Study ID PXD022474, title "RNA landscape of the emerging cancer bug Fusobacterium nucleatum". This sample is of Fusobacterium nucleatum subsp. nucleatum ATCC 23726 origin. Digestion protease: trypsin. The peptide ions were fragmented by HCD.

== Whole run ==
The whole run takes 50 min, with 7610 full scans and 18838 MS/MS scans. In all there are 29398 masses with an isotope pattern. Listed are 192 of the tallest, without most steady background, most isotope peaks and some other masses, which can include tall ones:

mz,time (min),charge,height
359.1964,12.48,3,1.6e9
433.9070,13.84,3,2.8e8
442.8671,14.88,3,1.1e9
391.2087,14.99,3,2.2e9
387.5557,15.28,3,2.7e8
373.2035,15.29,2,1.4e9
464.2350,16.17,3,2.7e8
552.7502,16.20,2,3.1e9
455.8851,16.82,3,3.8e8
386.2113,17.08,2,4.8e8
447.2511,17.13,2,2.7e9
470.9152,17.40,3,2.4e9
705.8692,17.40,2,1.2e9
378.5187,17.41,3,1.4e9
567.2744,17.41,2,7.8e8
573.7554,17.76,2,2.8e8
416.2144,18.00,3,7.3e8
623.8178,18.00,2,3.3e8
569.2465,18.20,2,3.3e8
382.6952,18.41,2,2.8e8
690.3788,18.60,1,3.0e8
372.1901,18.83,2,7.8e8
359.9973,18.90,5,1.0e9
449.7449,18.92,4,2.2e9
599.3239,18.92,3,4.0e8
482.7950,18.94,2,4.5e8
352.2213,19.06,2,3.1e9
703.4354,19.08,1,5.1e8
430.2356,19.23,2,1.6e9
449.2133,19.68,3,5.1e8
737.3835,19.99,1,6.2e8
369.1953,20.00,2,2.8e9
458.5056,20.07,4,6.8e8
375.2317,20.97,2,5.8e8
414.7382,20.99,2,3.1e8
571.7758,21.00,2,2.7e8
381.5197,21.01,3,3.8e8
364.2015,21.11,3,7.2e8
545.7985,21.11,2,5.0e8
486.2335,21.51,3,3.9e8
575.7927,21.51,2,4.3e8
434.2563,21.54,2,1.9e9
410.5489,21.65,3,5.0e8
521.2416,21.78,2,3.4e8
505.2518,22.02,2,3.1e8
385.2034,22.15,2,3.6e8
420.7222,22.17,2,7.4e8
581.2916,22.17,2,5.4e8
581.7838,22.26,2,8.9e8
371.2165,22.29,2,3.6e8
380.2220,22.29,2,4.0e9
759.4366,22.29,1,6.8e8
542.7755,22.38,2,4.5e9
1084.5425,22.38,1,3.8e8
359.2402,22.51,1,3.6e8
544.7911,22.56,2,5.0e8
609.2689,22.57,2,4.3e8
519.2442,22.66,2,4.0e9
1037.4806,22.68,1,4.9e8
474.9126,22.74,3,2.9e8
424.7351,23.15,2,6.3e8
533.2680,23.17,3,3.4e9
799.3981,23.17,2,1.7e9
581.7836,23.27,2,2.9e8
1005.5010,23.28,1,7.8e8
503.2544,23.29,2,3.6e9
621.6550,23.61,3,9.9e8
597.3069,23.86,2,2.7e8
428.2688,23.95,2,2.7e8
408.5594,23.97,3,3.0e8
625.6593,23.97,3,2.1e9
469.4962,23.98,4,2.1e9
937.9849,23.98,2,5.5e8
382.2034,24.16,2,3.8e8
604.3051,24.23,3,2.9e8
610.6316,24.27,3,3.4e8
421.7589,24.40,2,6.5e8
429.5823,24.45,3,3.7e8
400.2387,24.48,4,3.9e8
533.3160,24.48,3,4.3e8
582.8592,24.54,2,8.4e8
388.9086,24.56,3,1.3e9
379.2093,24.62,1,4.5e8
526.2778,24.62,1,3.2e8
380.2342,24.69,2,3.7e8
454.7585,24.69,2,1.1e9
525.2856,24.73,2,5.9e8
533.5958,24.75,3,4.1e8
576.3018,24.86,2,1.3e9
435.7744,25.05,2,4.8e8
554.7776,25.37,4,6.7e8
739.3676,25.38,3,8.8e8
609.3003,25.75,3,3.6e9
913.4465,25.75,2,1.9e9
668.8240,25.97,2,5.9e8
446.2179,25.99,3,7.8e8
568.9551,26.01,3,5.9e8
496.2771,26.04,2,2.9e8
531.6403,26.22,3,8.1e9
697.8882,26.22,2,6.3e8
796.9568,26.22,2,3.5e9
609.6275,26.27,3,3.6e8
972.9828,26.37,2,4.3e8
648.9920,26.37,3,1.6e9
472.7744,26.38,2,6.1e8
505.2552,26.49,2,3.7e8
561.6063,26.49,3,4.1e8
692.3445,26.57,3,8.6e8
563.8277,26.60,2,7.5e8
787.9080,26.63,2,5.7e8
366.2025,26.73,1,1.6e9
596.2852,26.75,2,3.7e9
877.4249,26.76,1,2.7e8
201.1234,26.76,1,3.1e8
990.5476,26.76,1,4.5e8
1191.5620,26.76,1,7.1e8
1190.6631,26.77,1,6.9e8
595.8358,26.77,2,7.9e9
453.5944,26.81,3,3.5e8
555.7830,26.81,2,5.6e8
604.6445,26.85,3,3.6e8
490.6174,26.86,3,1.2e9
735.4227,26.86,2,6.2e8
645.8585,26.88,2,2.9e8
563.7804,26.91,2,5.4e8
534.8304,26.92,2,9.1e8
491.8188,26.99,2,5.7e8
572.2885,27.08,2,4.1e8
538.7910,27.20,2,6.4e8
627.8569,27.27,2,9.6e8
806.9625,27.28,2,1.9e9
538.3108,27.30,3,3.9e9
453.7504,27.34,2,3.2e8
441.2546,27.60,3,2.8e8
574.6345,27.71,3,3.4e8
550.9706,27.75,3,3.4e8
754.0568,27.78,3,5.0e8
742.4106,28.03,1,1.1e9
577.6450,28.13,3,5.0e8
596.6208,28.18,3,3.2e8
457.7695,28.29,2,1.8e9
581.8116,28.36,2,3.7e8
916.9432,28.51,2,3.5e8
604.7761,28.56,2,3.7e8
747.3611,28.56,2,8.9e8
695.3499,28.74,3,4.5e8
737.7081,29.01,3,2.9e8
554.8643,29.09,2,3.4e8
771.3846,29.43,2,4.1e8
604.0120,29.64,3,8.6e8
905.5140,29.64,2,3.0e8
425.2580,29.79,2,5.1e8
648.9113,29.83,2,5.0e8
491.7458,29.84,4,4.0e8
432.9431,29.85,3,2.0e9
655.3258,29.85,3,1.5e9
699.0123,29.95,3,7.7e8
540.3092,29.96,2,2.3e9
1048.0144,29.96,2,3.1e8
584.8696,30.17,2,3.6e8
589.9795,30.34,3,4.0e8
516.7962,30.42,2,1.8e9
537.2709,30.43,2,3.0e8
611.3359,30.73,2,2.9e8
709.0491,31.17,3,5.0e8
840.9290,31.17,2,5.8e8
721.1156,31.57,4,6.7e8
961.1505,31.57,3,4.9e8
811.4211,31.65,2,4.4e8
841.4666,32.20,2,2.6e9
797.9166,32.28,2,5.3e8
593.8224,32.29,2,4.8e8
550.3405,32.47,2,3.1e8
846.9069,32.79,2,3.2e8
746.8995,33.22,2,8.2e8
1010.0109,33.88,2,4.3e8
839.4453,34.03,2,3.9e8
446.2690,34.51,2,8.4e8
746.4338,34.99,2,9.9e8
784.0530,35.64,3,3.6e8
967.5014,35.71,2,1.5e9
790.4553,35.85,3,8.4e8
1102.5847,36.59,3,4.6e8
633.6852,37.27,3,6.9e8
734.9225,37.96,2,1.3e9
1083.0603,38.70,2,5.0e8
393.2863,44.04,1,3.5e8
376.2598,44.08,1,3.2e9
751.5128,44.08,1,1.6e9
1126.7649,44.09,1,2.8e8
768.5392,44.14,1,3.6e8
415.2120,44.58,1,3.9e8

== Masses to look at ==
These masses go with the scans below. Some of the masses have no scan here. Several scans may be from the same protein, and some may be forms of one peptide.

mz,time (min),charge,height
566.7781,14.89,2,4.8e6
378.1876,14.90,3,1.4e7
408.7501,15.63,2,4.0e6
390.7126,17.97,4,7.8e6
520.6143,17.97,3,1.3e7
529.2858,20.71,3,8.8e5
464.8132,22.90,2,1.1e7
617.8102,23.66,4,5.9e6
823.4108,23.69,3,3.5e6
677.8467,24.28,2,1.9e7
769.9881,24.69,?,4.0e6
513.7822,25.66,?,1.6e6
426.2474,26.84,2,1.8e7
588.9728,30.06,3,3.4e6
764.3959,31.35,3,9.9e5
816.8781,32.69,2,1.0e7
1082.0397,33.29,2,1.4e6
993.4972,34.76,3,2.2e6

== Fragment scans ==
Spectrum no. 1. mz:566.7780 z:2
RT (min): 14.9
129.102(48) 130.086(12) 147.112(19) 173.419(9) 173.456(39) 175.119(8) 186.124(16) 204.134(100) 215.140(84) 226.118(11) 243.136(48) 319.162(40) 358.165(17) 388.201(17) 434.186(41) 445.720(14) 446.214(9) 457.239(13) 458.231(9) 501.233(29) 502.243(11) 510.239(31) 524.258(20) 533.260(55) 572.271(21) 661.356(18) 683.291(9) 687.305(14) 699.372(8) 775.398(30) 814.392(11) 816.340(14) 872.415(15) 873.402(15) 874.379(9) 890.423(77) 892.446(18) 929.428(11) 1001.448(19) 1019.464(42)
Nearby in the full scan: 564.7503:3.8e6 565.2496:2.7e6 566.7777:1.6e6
Peak labels:
  147.112 y1 +K
  204.134 y2 +G
  319.162 y3 +D
  434.186 y4 +D
  533.260 y5 +V
  661.356 y6 +K
  775.398 y7 +N
  388.201 y7(2+)
  890.423 y8 +D
  445.720 y8(2+)
  1019.464 y9 +E
  510.239 y9(2+)
  243.136 b2 +IE
  358.165 b3 +D
  699.372 b6 +NKV
  814.392 b7 +D
  929.428 b8 +D
  129.102 y1-H2O
  130.086 y1-NH3
  186.124 y2-H2O
  872.415 y8-H2O
  873.402 y8-NH3
  1001.448 y9-H2O
  501.233 y9-H2O(2+)
  215.140 a2
  458.231 int(KVDD)
Suggested sequence: IEDNKVDDGK (confidence 99%)
From: Lipoprotein (HMPREF0397_1166, D5RD81)

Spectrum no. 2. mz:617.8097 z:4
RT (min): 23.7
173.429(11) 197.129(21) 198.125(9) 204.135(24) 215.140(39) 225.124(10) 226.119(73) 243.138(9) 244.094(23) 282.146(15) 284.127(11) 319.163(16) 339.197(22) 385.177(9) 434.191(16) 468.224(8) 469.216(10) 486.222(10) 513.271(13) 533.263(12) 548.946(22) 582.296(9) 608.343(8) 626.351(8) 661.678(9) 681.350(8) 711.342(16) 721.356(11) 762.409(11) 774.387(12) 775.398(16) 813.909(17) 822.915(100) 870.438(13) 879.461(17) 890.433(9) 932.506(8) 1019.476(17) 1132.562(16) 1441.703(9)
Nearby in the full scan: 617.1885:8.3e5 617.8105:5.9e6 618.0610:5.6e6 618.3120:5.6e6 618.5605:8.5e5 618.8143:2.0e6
Compared with scan 1, this peptide measures about 1335.67 Da heavier. Recurring here: that scan's y2, y3, y4, y5, y7, y8 and y9.
Peak labels:
  204.135 y2 +GK
  319.163 y3 +D
  434.191 y4 +D
  533.263 y5 +V
  775.398 y7 +NK
  890.433 y8 +D
  1019.476 y9 +E
  1132.562 y10 +I
  681.350 y12(2+) +TK
  774.387 y14(2+) +GE
  822.915 y15(2+) +P
  548.946 y15(3+)
  879.461 y16(2+) +I
  661.678 y18(3+) +PQ
  243.138 b2 +EI
  486.222 b5 +GGE
  711.342 b7 +PQ
  813.909 y15-H2O(2+)
  870.438 y16-H2O(2+)
  225.124 b2-H2O
  282.146 b3-H2O
  215.140 a2
  198.125 int(PQ-CO)
  226.119 int(PQ)
  244.094 int(GGE)
  284.127 int(GEP)
  385.177 int(PGET)
  513.271 int(PGETK)
Suggested sequence: EIGGEPQIPGETKIEDNKVDDGK (confidence 99%)
From: Lipoprotein (HMPREF0397_1166, D5RD81)

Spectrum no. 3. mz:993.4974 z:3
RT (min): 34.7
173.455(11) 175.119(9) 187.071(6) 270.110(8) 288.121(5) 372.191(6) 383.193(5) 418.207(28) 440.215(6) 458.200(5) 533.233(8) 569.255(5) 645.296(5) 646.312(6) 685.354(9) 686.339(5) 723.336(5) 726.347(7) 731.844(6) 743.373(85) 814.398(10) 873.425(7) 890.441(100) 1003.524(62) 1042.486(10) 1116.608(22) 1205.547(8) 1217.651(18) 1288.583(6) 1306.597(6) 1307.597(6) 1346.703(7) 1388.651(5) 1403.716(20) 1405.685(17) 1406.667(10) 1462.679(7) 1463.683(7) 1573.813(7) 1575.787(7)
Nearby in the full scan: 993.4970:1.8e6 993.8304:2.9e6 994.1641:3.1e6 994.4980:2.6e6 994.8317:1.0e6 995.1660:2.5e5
Peak labels:
  175.119 y1 +R
  418.207 y3 +NE
  533.233 y4 +D
  646.312 y5 +L
  743.373 y6 +P
  372.191 y6(2+)
  890.441 y7 +F
  1003.524 y8 +I
  1116.608 y9 +L
  1217.651 y10 +T
  1346.703 y11 +E
  1403.716 y12 +G
  1573.813 y14 +GL
  685.354 b6
  814.398 b7 +E
  1042.486 b9 +NN
  1205.547 b10 +Y
  1306.597 b11 +T
  1462.679 b13 +VG
  731.844 b13(2+)
  1575.787 b14 +L
  726.347 y6-NH3
  873.425 y7-NH3
  569.255 b5-NH3
  1288.583 b11-H2O
  645.296 b11-NH3(2+)
  1388.651 b12-NH3
  723.336 b13-NH3(2+)
  187.071 int(GE)
  270.110 int(GET-H2O)
  288.121 int(GET)
  440.215 int(PLDN)
  1307.597 b11 M+1
  1463.683 b13 M+1
Suggested sequence: KVEDNVENNYTVGLGETLIFPLDNER (confidence 99%)
From: Lipoprotein (HMPREF0397_1166, D5RD81)

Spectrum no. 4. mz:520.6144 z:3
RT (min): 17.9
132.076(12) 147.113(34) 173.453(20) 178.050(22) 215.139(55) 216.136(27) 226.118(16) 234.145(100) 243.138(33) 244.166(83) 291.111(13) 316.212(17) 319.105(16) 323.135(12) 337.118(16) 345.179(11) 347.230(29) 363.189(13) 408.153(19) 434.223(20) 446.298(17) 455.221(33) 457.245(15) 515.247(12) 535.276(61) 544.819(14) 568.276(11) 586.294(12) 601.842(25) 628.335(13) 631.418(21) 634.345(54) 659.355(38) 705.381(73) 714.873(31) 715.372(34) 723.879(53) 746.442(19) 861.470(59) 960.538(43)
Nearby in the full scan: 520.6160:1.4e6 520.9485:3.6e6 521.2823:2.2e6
Against scan 1, this peptide measures about 427.28 Da heavier. The peaks in common include that scan's y1. Shifted by that mass, divided by the ion's charge: scan 1's y2 to 631.418 (y6 here), y3 to 746.442 (y7 here), y4 to 861.470 (y8 here), y5 to 960.538 (y9 here), y7(2+) to 601.842 (y11(2+) here).
Peak labels:
  147.113 y1 +K
  234.145 y2 +S
  347.230 y3 +I
  446.298 y4 +V
  631.418 y6 +GK
  316.212 y6(2+)
  746.442 y7 +D
  861.470 y8 +D
  960.538 y9 +V
  544.819 y10(2+) +K
  601.842 y11(2+) +N
  659.355 y12(2+) +D
  723.879 y13(2+) +E
  216.136 y2-H2O
  714.873 y13-H2O(2+)
  215.139 a2
  715.372 y13-H2O(2+) M+1
Suggested sequence: IEDNKVDDGKVISK (confidence 99%)
From: Lipoprotein (HMPREF0397_1166, D5RD81)

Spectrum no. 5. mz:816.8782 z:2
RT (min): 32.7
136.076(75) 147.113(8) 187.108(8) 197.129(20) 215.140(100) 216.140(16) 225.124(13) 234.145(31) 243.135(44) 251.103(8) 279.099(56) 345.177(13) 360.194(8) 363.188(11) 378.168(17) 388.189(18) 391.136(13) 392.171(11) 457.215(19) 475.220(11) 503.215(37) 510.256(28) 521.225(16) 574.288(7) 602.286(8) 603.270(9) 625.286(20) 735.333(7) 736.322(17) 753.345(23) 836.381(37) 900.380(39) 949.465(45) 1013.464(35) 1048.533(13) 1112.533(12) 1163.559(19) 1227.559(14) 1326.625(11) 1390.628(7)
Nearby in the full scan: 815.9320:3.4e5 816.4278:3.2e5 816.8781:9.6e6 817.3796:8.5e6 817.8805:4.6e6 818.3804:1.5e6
Peak labels:
  147.113 y1 +K
  234.145 y2 +S
  363.188 y3 +E
  510.256 y4 +F
  625.286 y5 +D
  753.345 y6 +Q
  900.380 y7 +M(ox)
  1013.464 y8 +I
  1112.533 y9 +V
  1227.559 y10 +D
  1390.628 y11 +Y
  243.135 b2 +EL
  521.225 b4 +YD
  345.177 y3-H2O
  735.333 y6-H2O
  736.322 y6-NH3
  836.381 y7-CH4SO
  949.465 y8-CH4SO
  1048.533 y9-CH4SO
  1163.559 y10-CH4SO
  1326.625 y11-CH4SO
  225.124 b2-H2O
  388.189 b3-H2O
  503.215 b4-H2O
  602.286 b5-H2O
  215.140 a2
  251.103 int(YD-CO)
  279.099 int(YD)
  360.194 int(VIM(ox))
  378.168 int(YDV)
  475.220 int(DVIM(ox))
  136.076 imm(Y)
  216.140 a2 M+1
Suggested sequence: ELYDVIM(ox)QDFESK (confidence 99%)
From: Lipoprotein (HMPREF0397_1166, D5RD81)

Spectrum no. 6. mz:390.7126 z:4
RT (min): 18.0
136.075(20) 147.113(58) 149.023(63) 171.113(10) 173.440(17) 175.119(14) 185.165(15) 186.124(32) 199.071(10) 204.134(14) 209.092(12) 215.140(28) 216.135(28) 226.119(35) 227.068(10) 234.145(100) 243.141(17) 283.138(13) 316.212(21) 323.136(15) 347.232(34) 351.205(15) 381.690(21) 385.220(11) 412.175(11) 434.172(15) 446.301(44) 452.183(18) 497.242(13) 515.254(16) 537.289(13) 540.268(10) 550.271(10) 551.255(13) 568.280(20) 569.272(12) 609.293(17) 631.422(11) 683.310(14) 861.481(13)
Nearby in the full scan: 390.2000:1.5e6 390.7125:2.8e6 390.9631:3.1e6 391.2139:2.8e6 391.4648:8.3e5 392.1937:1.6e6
Same neutral mass as scan 4, at another charge and at about the same time. Recurring here: scan 4's y1, y2, y3, y4, y6, y6(2+) and y8.
Peak labels:
  147.113 y1 +K
  234.145 y2 +S
  347.232 y3 +I
  446.301 y4 +V
  631.422 y6 +GK
  316.212 y6(2+)
  861.481 y8 +DD
  216.135 y2-H2O
  215.140 a2
Suggested sequence: IEDNKVDDGKVISK (confidence 90%)
From: Lipoprotein (HMPREF0397_1166, D5RD81)

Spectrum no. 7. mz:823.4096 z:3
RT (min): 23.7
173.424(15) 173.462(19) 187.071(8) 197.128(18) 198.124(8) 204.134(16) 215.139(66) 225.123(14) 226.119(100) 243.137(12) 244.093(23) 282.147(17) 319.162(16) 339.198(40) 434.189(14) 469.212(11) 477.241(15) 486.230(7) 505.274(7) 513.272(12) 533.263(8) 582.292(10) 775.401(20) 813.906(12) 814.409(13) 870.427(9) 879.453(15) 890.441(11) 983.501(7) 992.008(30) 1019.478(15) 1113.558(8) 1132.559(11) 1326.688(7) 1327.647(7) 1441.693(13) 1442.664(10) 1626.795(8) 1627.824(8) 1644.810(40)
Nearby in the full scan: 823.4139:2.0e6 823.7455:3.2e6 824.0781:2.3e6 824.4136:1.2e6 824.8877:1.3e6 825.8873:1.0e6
The same neutral mass as scan 2, at another charge and at about the same time. Shared peaks include that scan's y3, y4, y5, y7, y8, y9, y10 and y16(2+).
Peak labels:
  204.134 y2 +GK
  319.162 y3 +D
  434.189 y4 +D
  533.263 y5 +V
  775.401 y7 +NK
  890.441 y8 +D
  1019.478 y9 +E
  1132.559 y10 +I
  1644.810 y15
  879.453 y16(2+) +I
  992.008 y18(2+) +PQ
  1113.558 y21(2+) +GGE
  243.137 b2 +EI
  486.230 b5 +GGE
  1626.795 y15-H2O
  1627.824 y15-NH3
  813.906 y15-H2O(2+)
  814.409 y15-NH3(2+)
  870.427 y16-H2O(2+)
  983.501 y18-NH3(2+)
  225.123 b2-H2O
  282.147 b3-H2O
  215.139 a2
  187.071 int(GE)
  198.124 int(PQ-CO)
  226.119 int(PQ)
  244.093 int(GGE)
  513.272 int(PGETK)
Suggested sequence: EIGGEPQIPGETKIEDNKVDDGK (confidence 99%)
From: Lipoprotein (HMPREF0397_1166, D5RD81)

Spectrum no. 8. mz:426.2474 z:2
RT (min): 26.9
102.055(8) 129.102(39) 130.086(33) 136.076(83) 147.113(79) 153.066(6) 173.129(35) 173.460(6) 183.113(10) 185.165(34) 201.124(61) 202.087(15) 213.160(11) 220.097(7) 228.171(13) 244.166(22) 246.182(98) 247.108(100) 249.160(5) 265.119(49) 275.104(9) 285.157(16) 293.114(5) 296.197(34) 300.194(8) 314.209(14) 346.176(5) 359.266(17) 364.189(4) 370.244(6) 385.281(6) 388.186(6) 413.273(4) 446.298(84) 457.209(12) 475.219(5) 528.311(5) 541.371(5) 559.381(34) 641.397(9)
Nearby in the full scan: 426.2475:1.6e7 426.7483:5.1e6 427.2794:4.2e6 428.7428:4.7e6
Peak labels:
  147.113 y1 +K
  246.182 y2 +V
  359.266 y3 +I
  446.298 y4 +S
  559.381 y5 +L
  293.114 b2 +EY
  129.102 y1-H2O
  130.086 y1-NH3
  228.171 y2-H2O
  541.371 y5-H2O
  275.104 b2-H2O
  388.186 b3-H2O
  475.219 b4-H2O
  102.055 a1
  265.119 a2
  173.129 int(LS-CO)
  183.113 int(LS-H2O)
  185.165 int(IV-CO)
  201.124 int(LS)
  213.160 int(IV)
  296.197 int(LSI-H2O)
  300.194 int(SIV)
  314.209 int(LSI)
  346.176 int(YLS-H2O)
  364.189 int(YLS)
  136.076 imm(Y)
Suggested sequence: EYLSIVK (confidence 99%)
From: Lipoprotein (HMPREF0397_1166, D5RD81)

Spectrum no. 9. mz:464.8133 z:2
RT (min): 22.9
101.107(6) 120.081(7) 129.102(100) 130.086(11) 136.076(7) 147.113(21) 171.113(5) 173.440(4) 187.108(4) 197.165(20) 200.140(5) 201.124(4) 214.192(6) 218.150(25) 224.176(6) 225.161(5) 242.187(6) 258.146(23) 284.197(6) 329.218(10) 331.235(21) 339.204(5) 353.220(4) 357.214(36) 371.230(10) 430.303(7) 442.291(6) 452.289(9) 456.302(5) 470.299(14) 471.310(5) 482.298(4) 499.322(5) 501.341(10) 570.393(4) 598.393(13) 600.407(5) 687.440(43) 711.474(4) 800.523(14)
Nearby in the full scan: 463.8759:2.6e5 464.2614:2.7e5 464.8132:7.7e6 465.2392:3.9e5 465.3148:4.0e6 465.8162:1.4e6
Peak labels:
  147.113 y1 +K
  218.150 y2 +A
  331.235 y3 +I
  430.303 y4 +V
  501.341 y5 +A
  600.407 y6 +V
  687.440 y7 +S
  800.523 y8 +I
  242.187 b2 +KI
  329.218 b3 +S
  499.322 b5 +VA
  598.393 b6 +V
  711.474 b7 +I
  129.102 y1-H2O
  130.086 y1-NH3
  200.140 y2-H2O
  201.124 y2-NH3
  224.176 b2-H2O
  225.161 b2-NH3
  482.298 b5-NH3
  101.107 a1
  214.192 a2
  456.302 prec-NH3(2+)
  171.113 int(VA)
  187.108 int(SV)
  258.146 int(SVA)
  284.197 int(AVI)
  357.214 int(SVAV)
  371.230 int(ISVA)
Suggested sequence: KISVAVIAK (confidence 99%)
From: Lipoprotein (HMPREF0397_1166, D5RD81)

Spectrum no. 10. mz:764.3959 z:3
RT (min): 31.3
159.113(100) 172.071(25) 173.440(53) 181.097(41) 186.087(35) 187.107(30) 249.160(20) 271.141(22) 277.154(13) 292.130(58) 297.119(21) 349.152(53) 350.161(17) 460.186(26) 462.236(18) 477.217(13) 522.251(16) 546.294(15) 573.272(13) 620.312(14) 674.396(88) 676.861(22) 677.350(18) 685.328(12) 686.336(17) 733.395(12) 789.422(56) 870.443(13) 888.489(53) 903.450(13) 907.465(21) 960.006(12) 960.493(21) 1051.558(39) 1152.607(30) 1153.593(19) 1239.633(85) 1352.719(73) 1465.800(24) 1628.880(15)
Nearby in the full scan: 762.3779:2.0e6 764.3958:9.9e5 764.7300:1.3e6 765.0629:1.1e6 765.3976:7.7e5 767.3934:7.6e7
Peak labels:
  674.396 y6
  789.422 y7 +D
  888.489 y8 +V
  1051.558 y9 +Y
  1152.607 y10 +T
  1239.633 y11 +S
  620.312 y11(2+)
  1352.719 y12 +L
  676.861 y12(2+)
  1465.800 y13 +I
  733.395 y13(2+)
  1628.880 y14 +Y
  907.465 y16(2+) +GQ
  187.107 b2 +SV
  870.443 y15-NH3(2+)
  159.113 a2
  186.087 int(QG)
  249.160 int(YI-CO)
  277.154 int(YI)
  292.130 int(YQ)
  349.152 int(YQG)
  462.236 int(GQYI)
Suggested sequence: SVYQGQYILSTYVDGSLNRK (confidence 99%)
From: Lipoprotein (HMPREF0397_1166, D5RD81)

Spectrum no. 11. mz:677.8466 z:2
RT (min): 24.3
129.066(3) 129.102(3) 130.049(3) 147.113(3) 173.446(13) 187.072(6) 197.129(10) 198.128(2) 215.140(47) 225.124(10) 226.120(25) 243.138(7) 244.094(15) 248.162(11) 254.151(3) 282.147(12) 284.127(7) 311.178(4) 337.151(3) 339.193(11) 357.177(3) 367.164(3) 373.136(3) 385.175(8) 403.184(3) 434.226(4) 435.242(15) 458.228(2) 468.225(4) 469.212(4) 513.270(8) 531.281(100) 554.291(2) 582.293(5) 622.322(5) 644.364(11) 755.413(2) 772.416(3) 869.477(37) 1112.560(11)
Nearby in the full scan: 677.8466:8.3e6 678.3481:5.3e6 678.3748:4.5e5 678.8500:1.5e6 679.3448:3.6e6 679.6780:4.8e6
Relative to scan 7, this peptide measures about 1113.53 Da lighter. Recurring here: that scan's b2. Shifted by that mass, divided by the ion's charge: that scan's y15 to 531.281 (y5 here), y18(2+) to 435.242 (y8(2+) here).
Peak labels:
  147.113 y1 +K
  248.162 y2 +T
  434.226 y4 +GE
  531.281 y5 +P
  644.364 y6 +I
  772.416 y7 +Q
  869.477 y8 +P
  435.242 y8(2+)
  1112.560 y11 +GGE
  243.138 b2 +EI
  357.177 b4 +GG
  129.102 y1-H2O
  513.270 y5-H2O
  225.124 b2-H2O
  282.147 b3-H2O
  215.140 a2
  187.072 int(GE)
  226.120 int(PQ)
  244.094 int(GGE)
  284.127 int(GEP)
  385.175 int(PGET)
  622.322 int(PQIPGE)
Suggested sequence: EIGGEPQIPGETK (confidence 99%)
From: Lipoprotein (HMPREF0397_1166, D5RD81)

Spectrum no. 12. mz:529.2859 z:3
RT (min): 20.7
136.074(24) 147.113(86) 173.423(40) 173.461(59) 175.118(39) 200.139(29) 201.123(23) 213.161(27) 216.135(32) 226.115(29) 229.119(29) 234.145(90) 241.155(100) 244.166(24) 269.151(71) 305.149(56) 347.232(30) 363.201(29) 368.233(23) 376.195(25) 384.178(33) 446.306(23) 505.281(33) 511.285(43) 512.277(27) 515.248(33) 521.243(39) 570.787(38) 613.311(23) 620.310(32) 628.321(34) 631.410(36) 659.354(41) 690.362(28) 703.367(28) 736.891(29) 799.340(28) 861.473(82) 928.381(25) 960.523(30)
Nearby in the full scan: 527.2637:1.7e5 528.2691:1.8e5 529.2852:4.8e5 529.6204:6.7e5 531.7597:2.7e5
Compared with scan 4, the neutral mass is about 26.01 Da heavier. The peaks in common include scan 4's y1, y2, y3, y4, y6, y8, y9 and y12(2+).
Peak labels:
  147.113 y1 +K
  234.145 y2 +S
  347.232 y3 +I
  446.306 y4 +V
  631.410 y6 +GK
  861.473 y8 +DD
  960.523 y9 +V
  659.354 y12(2+) +DNK
  269.151 b2 +(+26)-IE
  384.178 b3 +D
  363.201 b6(2+) +NKV
  570.787 b10(2+)
  620.310 b11(2+) +V
  216.135 y2-H2O
  305.149 b5-NH3(2+)
  241.155 a2
  201.123 int(IS)
  213.161 int(VI)
Suggested sequence: (+26)-IEDNKVDDGKVISK (confidence 70%)
From: Lipoprotein (HMPREF0397_1166, D5RD81), if the peptide is right

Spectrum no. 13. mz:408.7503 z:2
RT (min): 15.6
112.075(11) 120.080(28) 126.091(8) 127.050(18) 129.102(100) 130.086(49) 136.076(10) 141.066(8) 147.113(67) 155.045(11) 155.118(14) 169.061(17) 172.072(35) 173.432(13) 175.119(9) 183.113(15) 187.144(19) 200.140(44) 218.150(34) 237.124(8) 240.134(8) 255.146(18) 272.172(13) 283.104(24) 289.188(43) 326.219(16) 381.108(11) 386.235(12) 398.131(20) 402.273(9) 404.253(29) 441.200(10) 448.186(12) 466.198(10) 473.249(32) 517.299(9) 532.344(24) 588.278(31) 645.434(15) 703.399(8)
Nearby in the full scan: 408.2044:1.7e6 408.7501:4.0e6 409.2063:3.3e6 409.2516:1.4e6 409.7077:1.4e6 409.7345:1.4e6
Peak labels:
  147.113 y1 +K
  404.253 y4 +GSI
  532.344 y5 +K
  645.434 y6 +L
  172.072 b2 +GN
  129.102 y1-H2O
  130.086 y1-NH3
  386.235 y4-H2O
  155.045 b2-NH3
Suggested sequence: GNLKGSIK (confidence 85%)
From: Lipoprotein (HMPREF0397_1166, D5RD81)

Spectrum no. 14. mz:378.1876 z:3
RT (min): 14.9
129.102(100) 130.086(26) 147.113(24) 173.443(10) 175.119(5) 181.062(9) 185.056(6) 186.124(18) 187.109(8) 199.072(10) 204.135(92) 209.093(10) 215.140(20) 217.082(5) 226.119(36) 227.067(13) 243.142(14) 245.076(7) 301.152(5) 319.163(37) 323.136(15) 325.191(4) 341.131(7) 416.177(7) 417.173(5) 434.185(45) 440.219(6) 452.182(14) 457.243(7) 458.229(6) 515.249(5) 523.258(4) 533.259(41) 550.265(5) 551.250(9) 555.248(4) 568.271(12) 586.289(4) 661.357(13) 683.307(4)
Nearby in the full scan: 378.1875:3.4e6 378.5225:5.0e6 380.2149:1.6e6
Same neutral mass as scan 1, at another charge and at about the same time. Shared peaks include scan 1's y1, y2, y3, y4, y5 and y6.
Peak labels:
  147.113 y1 +K
  204.135 y2 +G
  319.163 y3 +D
  434.185 y4 +D
  533.259 y5 +V
  661.357 y6 +K
  129.102 y1-H2O
  130.086 y1-NH3
  186.124 y2-H2O
  187.109 y2-NH3
  301.152 y3-H2O
  416.177 y4-H2O
  515.249 y5-H2O
  215.140 a2
  217.082 int(ED-CO)
  227.067 int(ED-H2O)
  245.076 int(ED)
  457.243 int(DNKV)
  458.229 int(KVDD)
Suggested sequence: IEDNKVDDGK (confidence 99%)
From: Lipoprotein (HMPREF0397_1166, D5RD81)

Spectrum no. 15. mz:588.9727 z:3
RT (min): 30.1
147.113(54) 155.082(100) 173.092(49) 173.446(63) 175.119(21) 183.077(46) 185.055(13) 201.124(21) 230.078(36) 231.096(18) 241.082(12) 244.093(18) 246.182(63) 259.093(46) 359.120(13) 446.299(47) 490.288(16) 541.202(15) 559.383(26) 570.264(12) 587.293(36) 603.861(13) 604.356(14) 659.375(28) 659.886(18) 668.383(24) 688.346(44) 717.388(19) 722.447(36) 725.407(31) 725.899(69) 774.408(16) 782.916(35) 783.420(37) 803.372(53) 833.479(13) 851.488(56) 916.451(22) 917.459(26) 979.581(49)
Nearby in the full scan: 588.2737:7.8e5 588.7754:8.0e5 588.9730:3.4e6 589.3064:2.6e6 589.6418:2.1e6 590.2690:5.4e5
Against scan 8, the neutral mass is about 913.42 Da heavier. The peaks in common include that scan's y1, y2, y4 and y5.
Peak labels:
  147.113 y1 +K
  246.182 y2 +V
  446.299 y4 +SI
  559.383 y5 +L
  722.447 y6 +Y
  851.488 y7 +E
  979.581 y8 +K
  603.861 y10(2+) +NI
  668.383 y11(2+) +E
  725.899 y12(2+) +N(deam)
  782.916 y13(2+) +N
  833.479 y7-H2O
  659.375 y11-H2O(2+)
  717.388 y12-NH3(2+)
  774.408 y13-NH3(2+)
  183.077 b2-H2O
  173.092 a2
  201.124 int(LS)
  230.078 int(NN(deam))
  244.093 int(EN)
  359.120 int(NN(deam)E)
  783.420 y13(2+) M+1
Suggested sequence: EANN(deam)ENIKEYLSIVK (confidence 50%); alternatively EAN(deam)NENIKEYLSIVK (confidence 45%)
From: Lipoprotein (HMPREF0397_1166, D5RD81)

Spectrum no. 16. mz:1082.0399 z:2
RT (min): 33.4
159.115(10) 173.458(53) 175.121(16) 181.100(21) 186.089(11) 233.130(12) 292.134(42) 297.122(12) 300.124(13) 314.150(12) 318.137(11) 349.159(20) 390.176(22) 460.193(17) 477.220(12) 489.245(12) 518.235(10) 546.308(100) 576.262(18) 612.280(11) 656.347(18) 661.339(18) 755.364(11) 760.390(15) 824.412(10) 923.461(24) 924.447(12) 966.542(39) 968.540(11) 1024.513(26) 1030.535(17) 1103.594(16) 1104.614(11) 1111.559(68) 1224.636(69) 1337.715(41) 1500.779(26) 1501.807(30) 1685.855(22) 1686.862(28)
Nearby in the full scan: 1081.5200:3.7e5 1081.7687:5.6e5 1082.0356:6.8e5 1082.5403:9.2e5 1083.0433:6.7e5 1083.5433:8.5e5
Against scan 10, the neutral mass is about 128.10 Da lighter. Moved by the same mass: that scan's y6 to 546.308 (y5 here), y8 to 760.390 (y7 here), y9 to 923.461 (y8 here), y10 to 1024.513 (y9 here), y12 to 1224.636 (y11 here).
Peak labels:
  175.121 y1 +R
  546.308 y5
  661.339 y6 +D
  760.390 y7 +V
  923.461 y8 +Y
  1024.513 y9 +T
  1111.559 y10 +S
  1224.636 y11 +L
  1337.715 y12 +I
  1500.779 y13 +Y
  1685.855 y15 +GQ
  518.235 b5-NH3
  159.115 a2
  186.089 int(QG)
  292.134 int(YQ)
  314.150 int(QGQ)
  1686.862 y15 M+1
Suggested sequence: SVYQGQYILSTYVDGSLNR (confidence 99%)
From: Lipoprotein (HMPREF0397_1166, D5RD81)

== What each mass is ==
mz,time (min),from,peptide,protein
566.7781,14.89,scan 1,IEDNKVDDGK,Lipoprotein (D5RD81)
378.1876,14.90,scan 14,IEDNKVDDGK,Lipoprotein (D5RD81)
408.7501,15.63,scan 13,GNLKGSIK,Lipoprotein (D5RD81)
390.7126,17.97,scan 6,IEDNKVDDGKVISK,Lipoprotein (D5RD81)
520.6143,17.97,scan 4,IEDNKVDDGKVISK,Lipoprotein (D5RD81)
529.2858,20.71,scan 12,(+26)-IEDNKVDDGKVISK (uncertain),"Lipoprotein (D5RD81), if the peptide is right"
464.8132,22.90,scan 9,KISVAVIAK,Lipoprotein (D5RD81)
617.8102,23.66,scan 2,EIGGEPQIPGETKIEDNKVDDGK,Lipoprotein (D5RD81)
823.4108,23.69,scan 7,EIGGEPQIPGETKIEDNKVDDGK,Lipoprotein (D5RD81)
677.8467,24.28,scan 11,EIGGEPQIPGETK,Lipoprotein (D5RD81)
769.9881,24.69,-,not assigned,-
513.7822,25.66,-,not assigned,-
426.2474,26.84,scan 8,EYLSIVK,Lipoprotein (D5RD81)
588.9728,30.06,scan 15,EANN(deam)ENIKEYLSIVK (site uncertain),Lipoprotein (D5RD81)
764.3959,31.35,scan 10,SVYQGQYILSTYVDGSLNRK,Lipoprotein (D5RD81)
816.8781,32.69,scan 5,ELYDVIM(ox)QDFESK,Lipoprotein (D5RD81)
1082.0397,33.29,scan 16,SVYQGQYILSTYVDGSLNR,Lipoprotein (D5RD81)
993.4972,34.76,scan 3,KVEDNVENNYTVGLGETLIFPLDNER,Lipoprotein (D5RD81)

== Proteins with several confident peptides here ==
- Scans 1, 2, 3, 4, 5, 6, 7, 8, 9, 10, 11, 13, 14, 15 and 16: 12 peptides of Lipoprotein (HMPREF0397_1166, D5RD81). These scans cover residues 34-109, 135-162 and 169-181 of its 417 residues. Scan 12 may belong here too.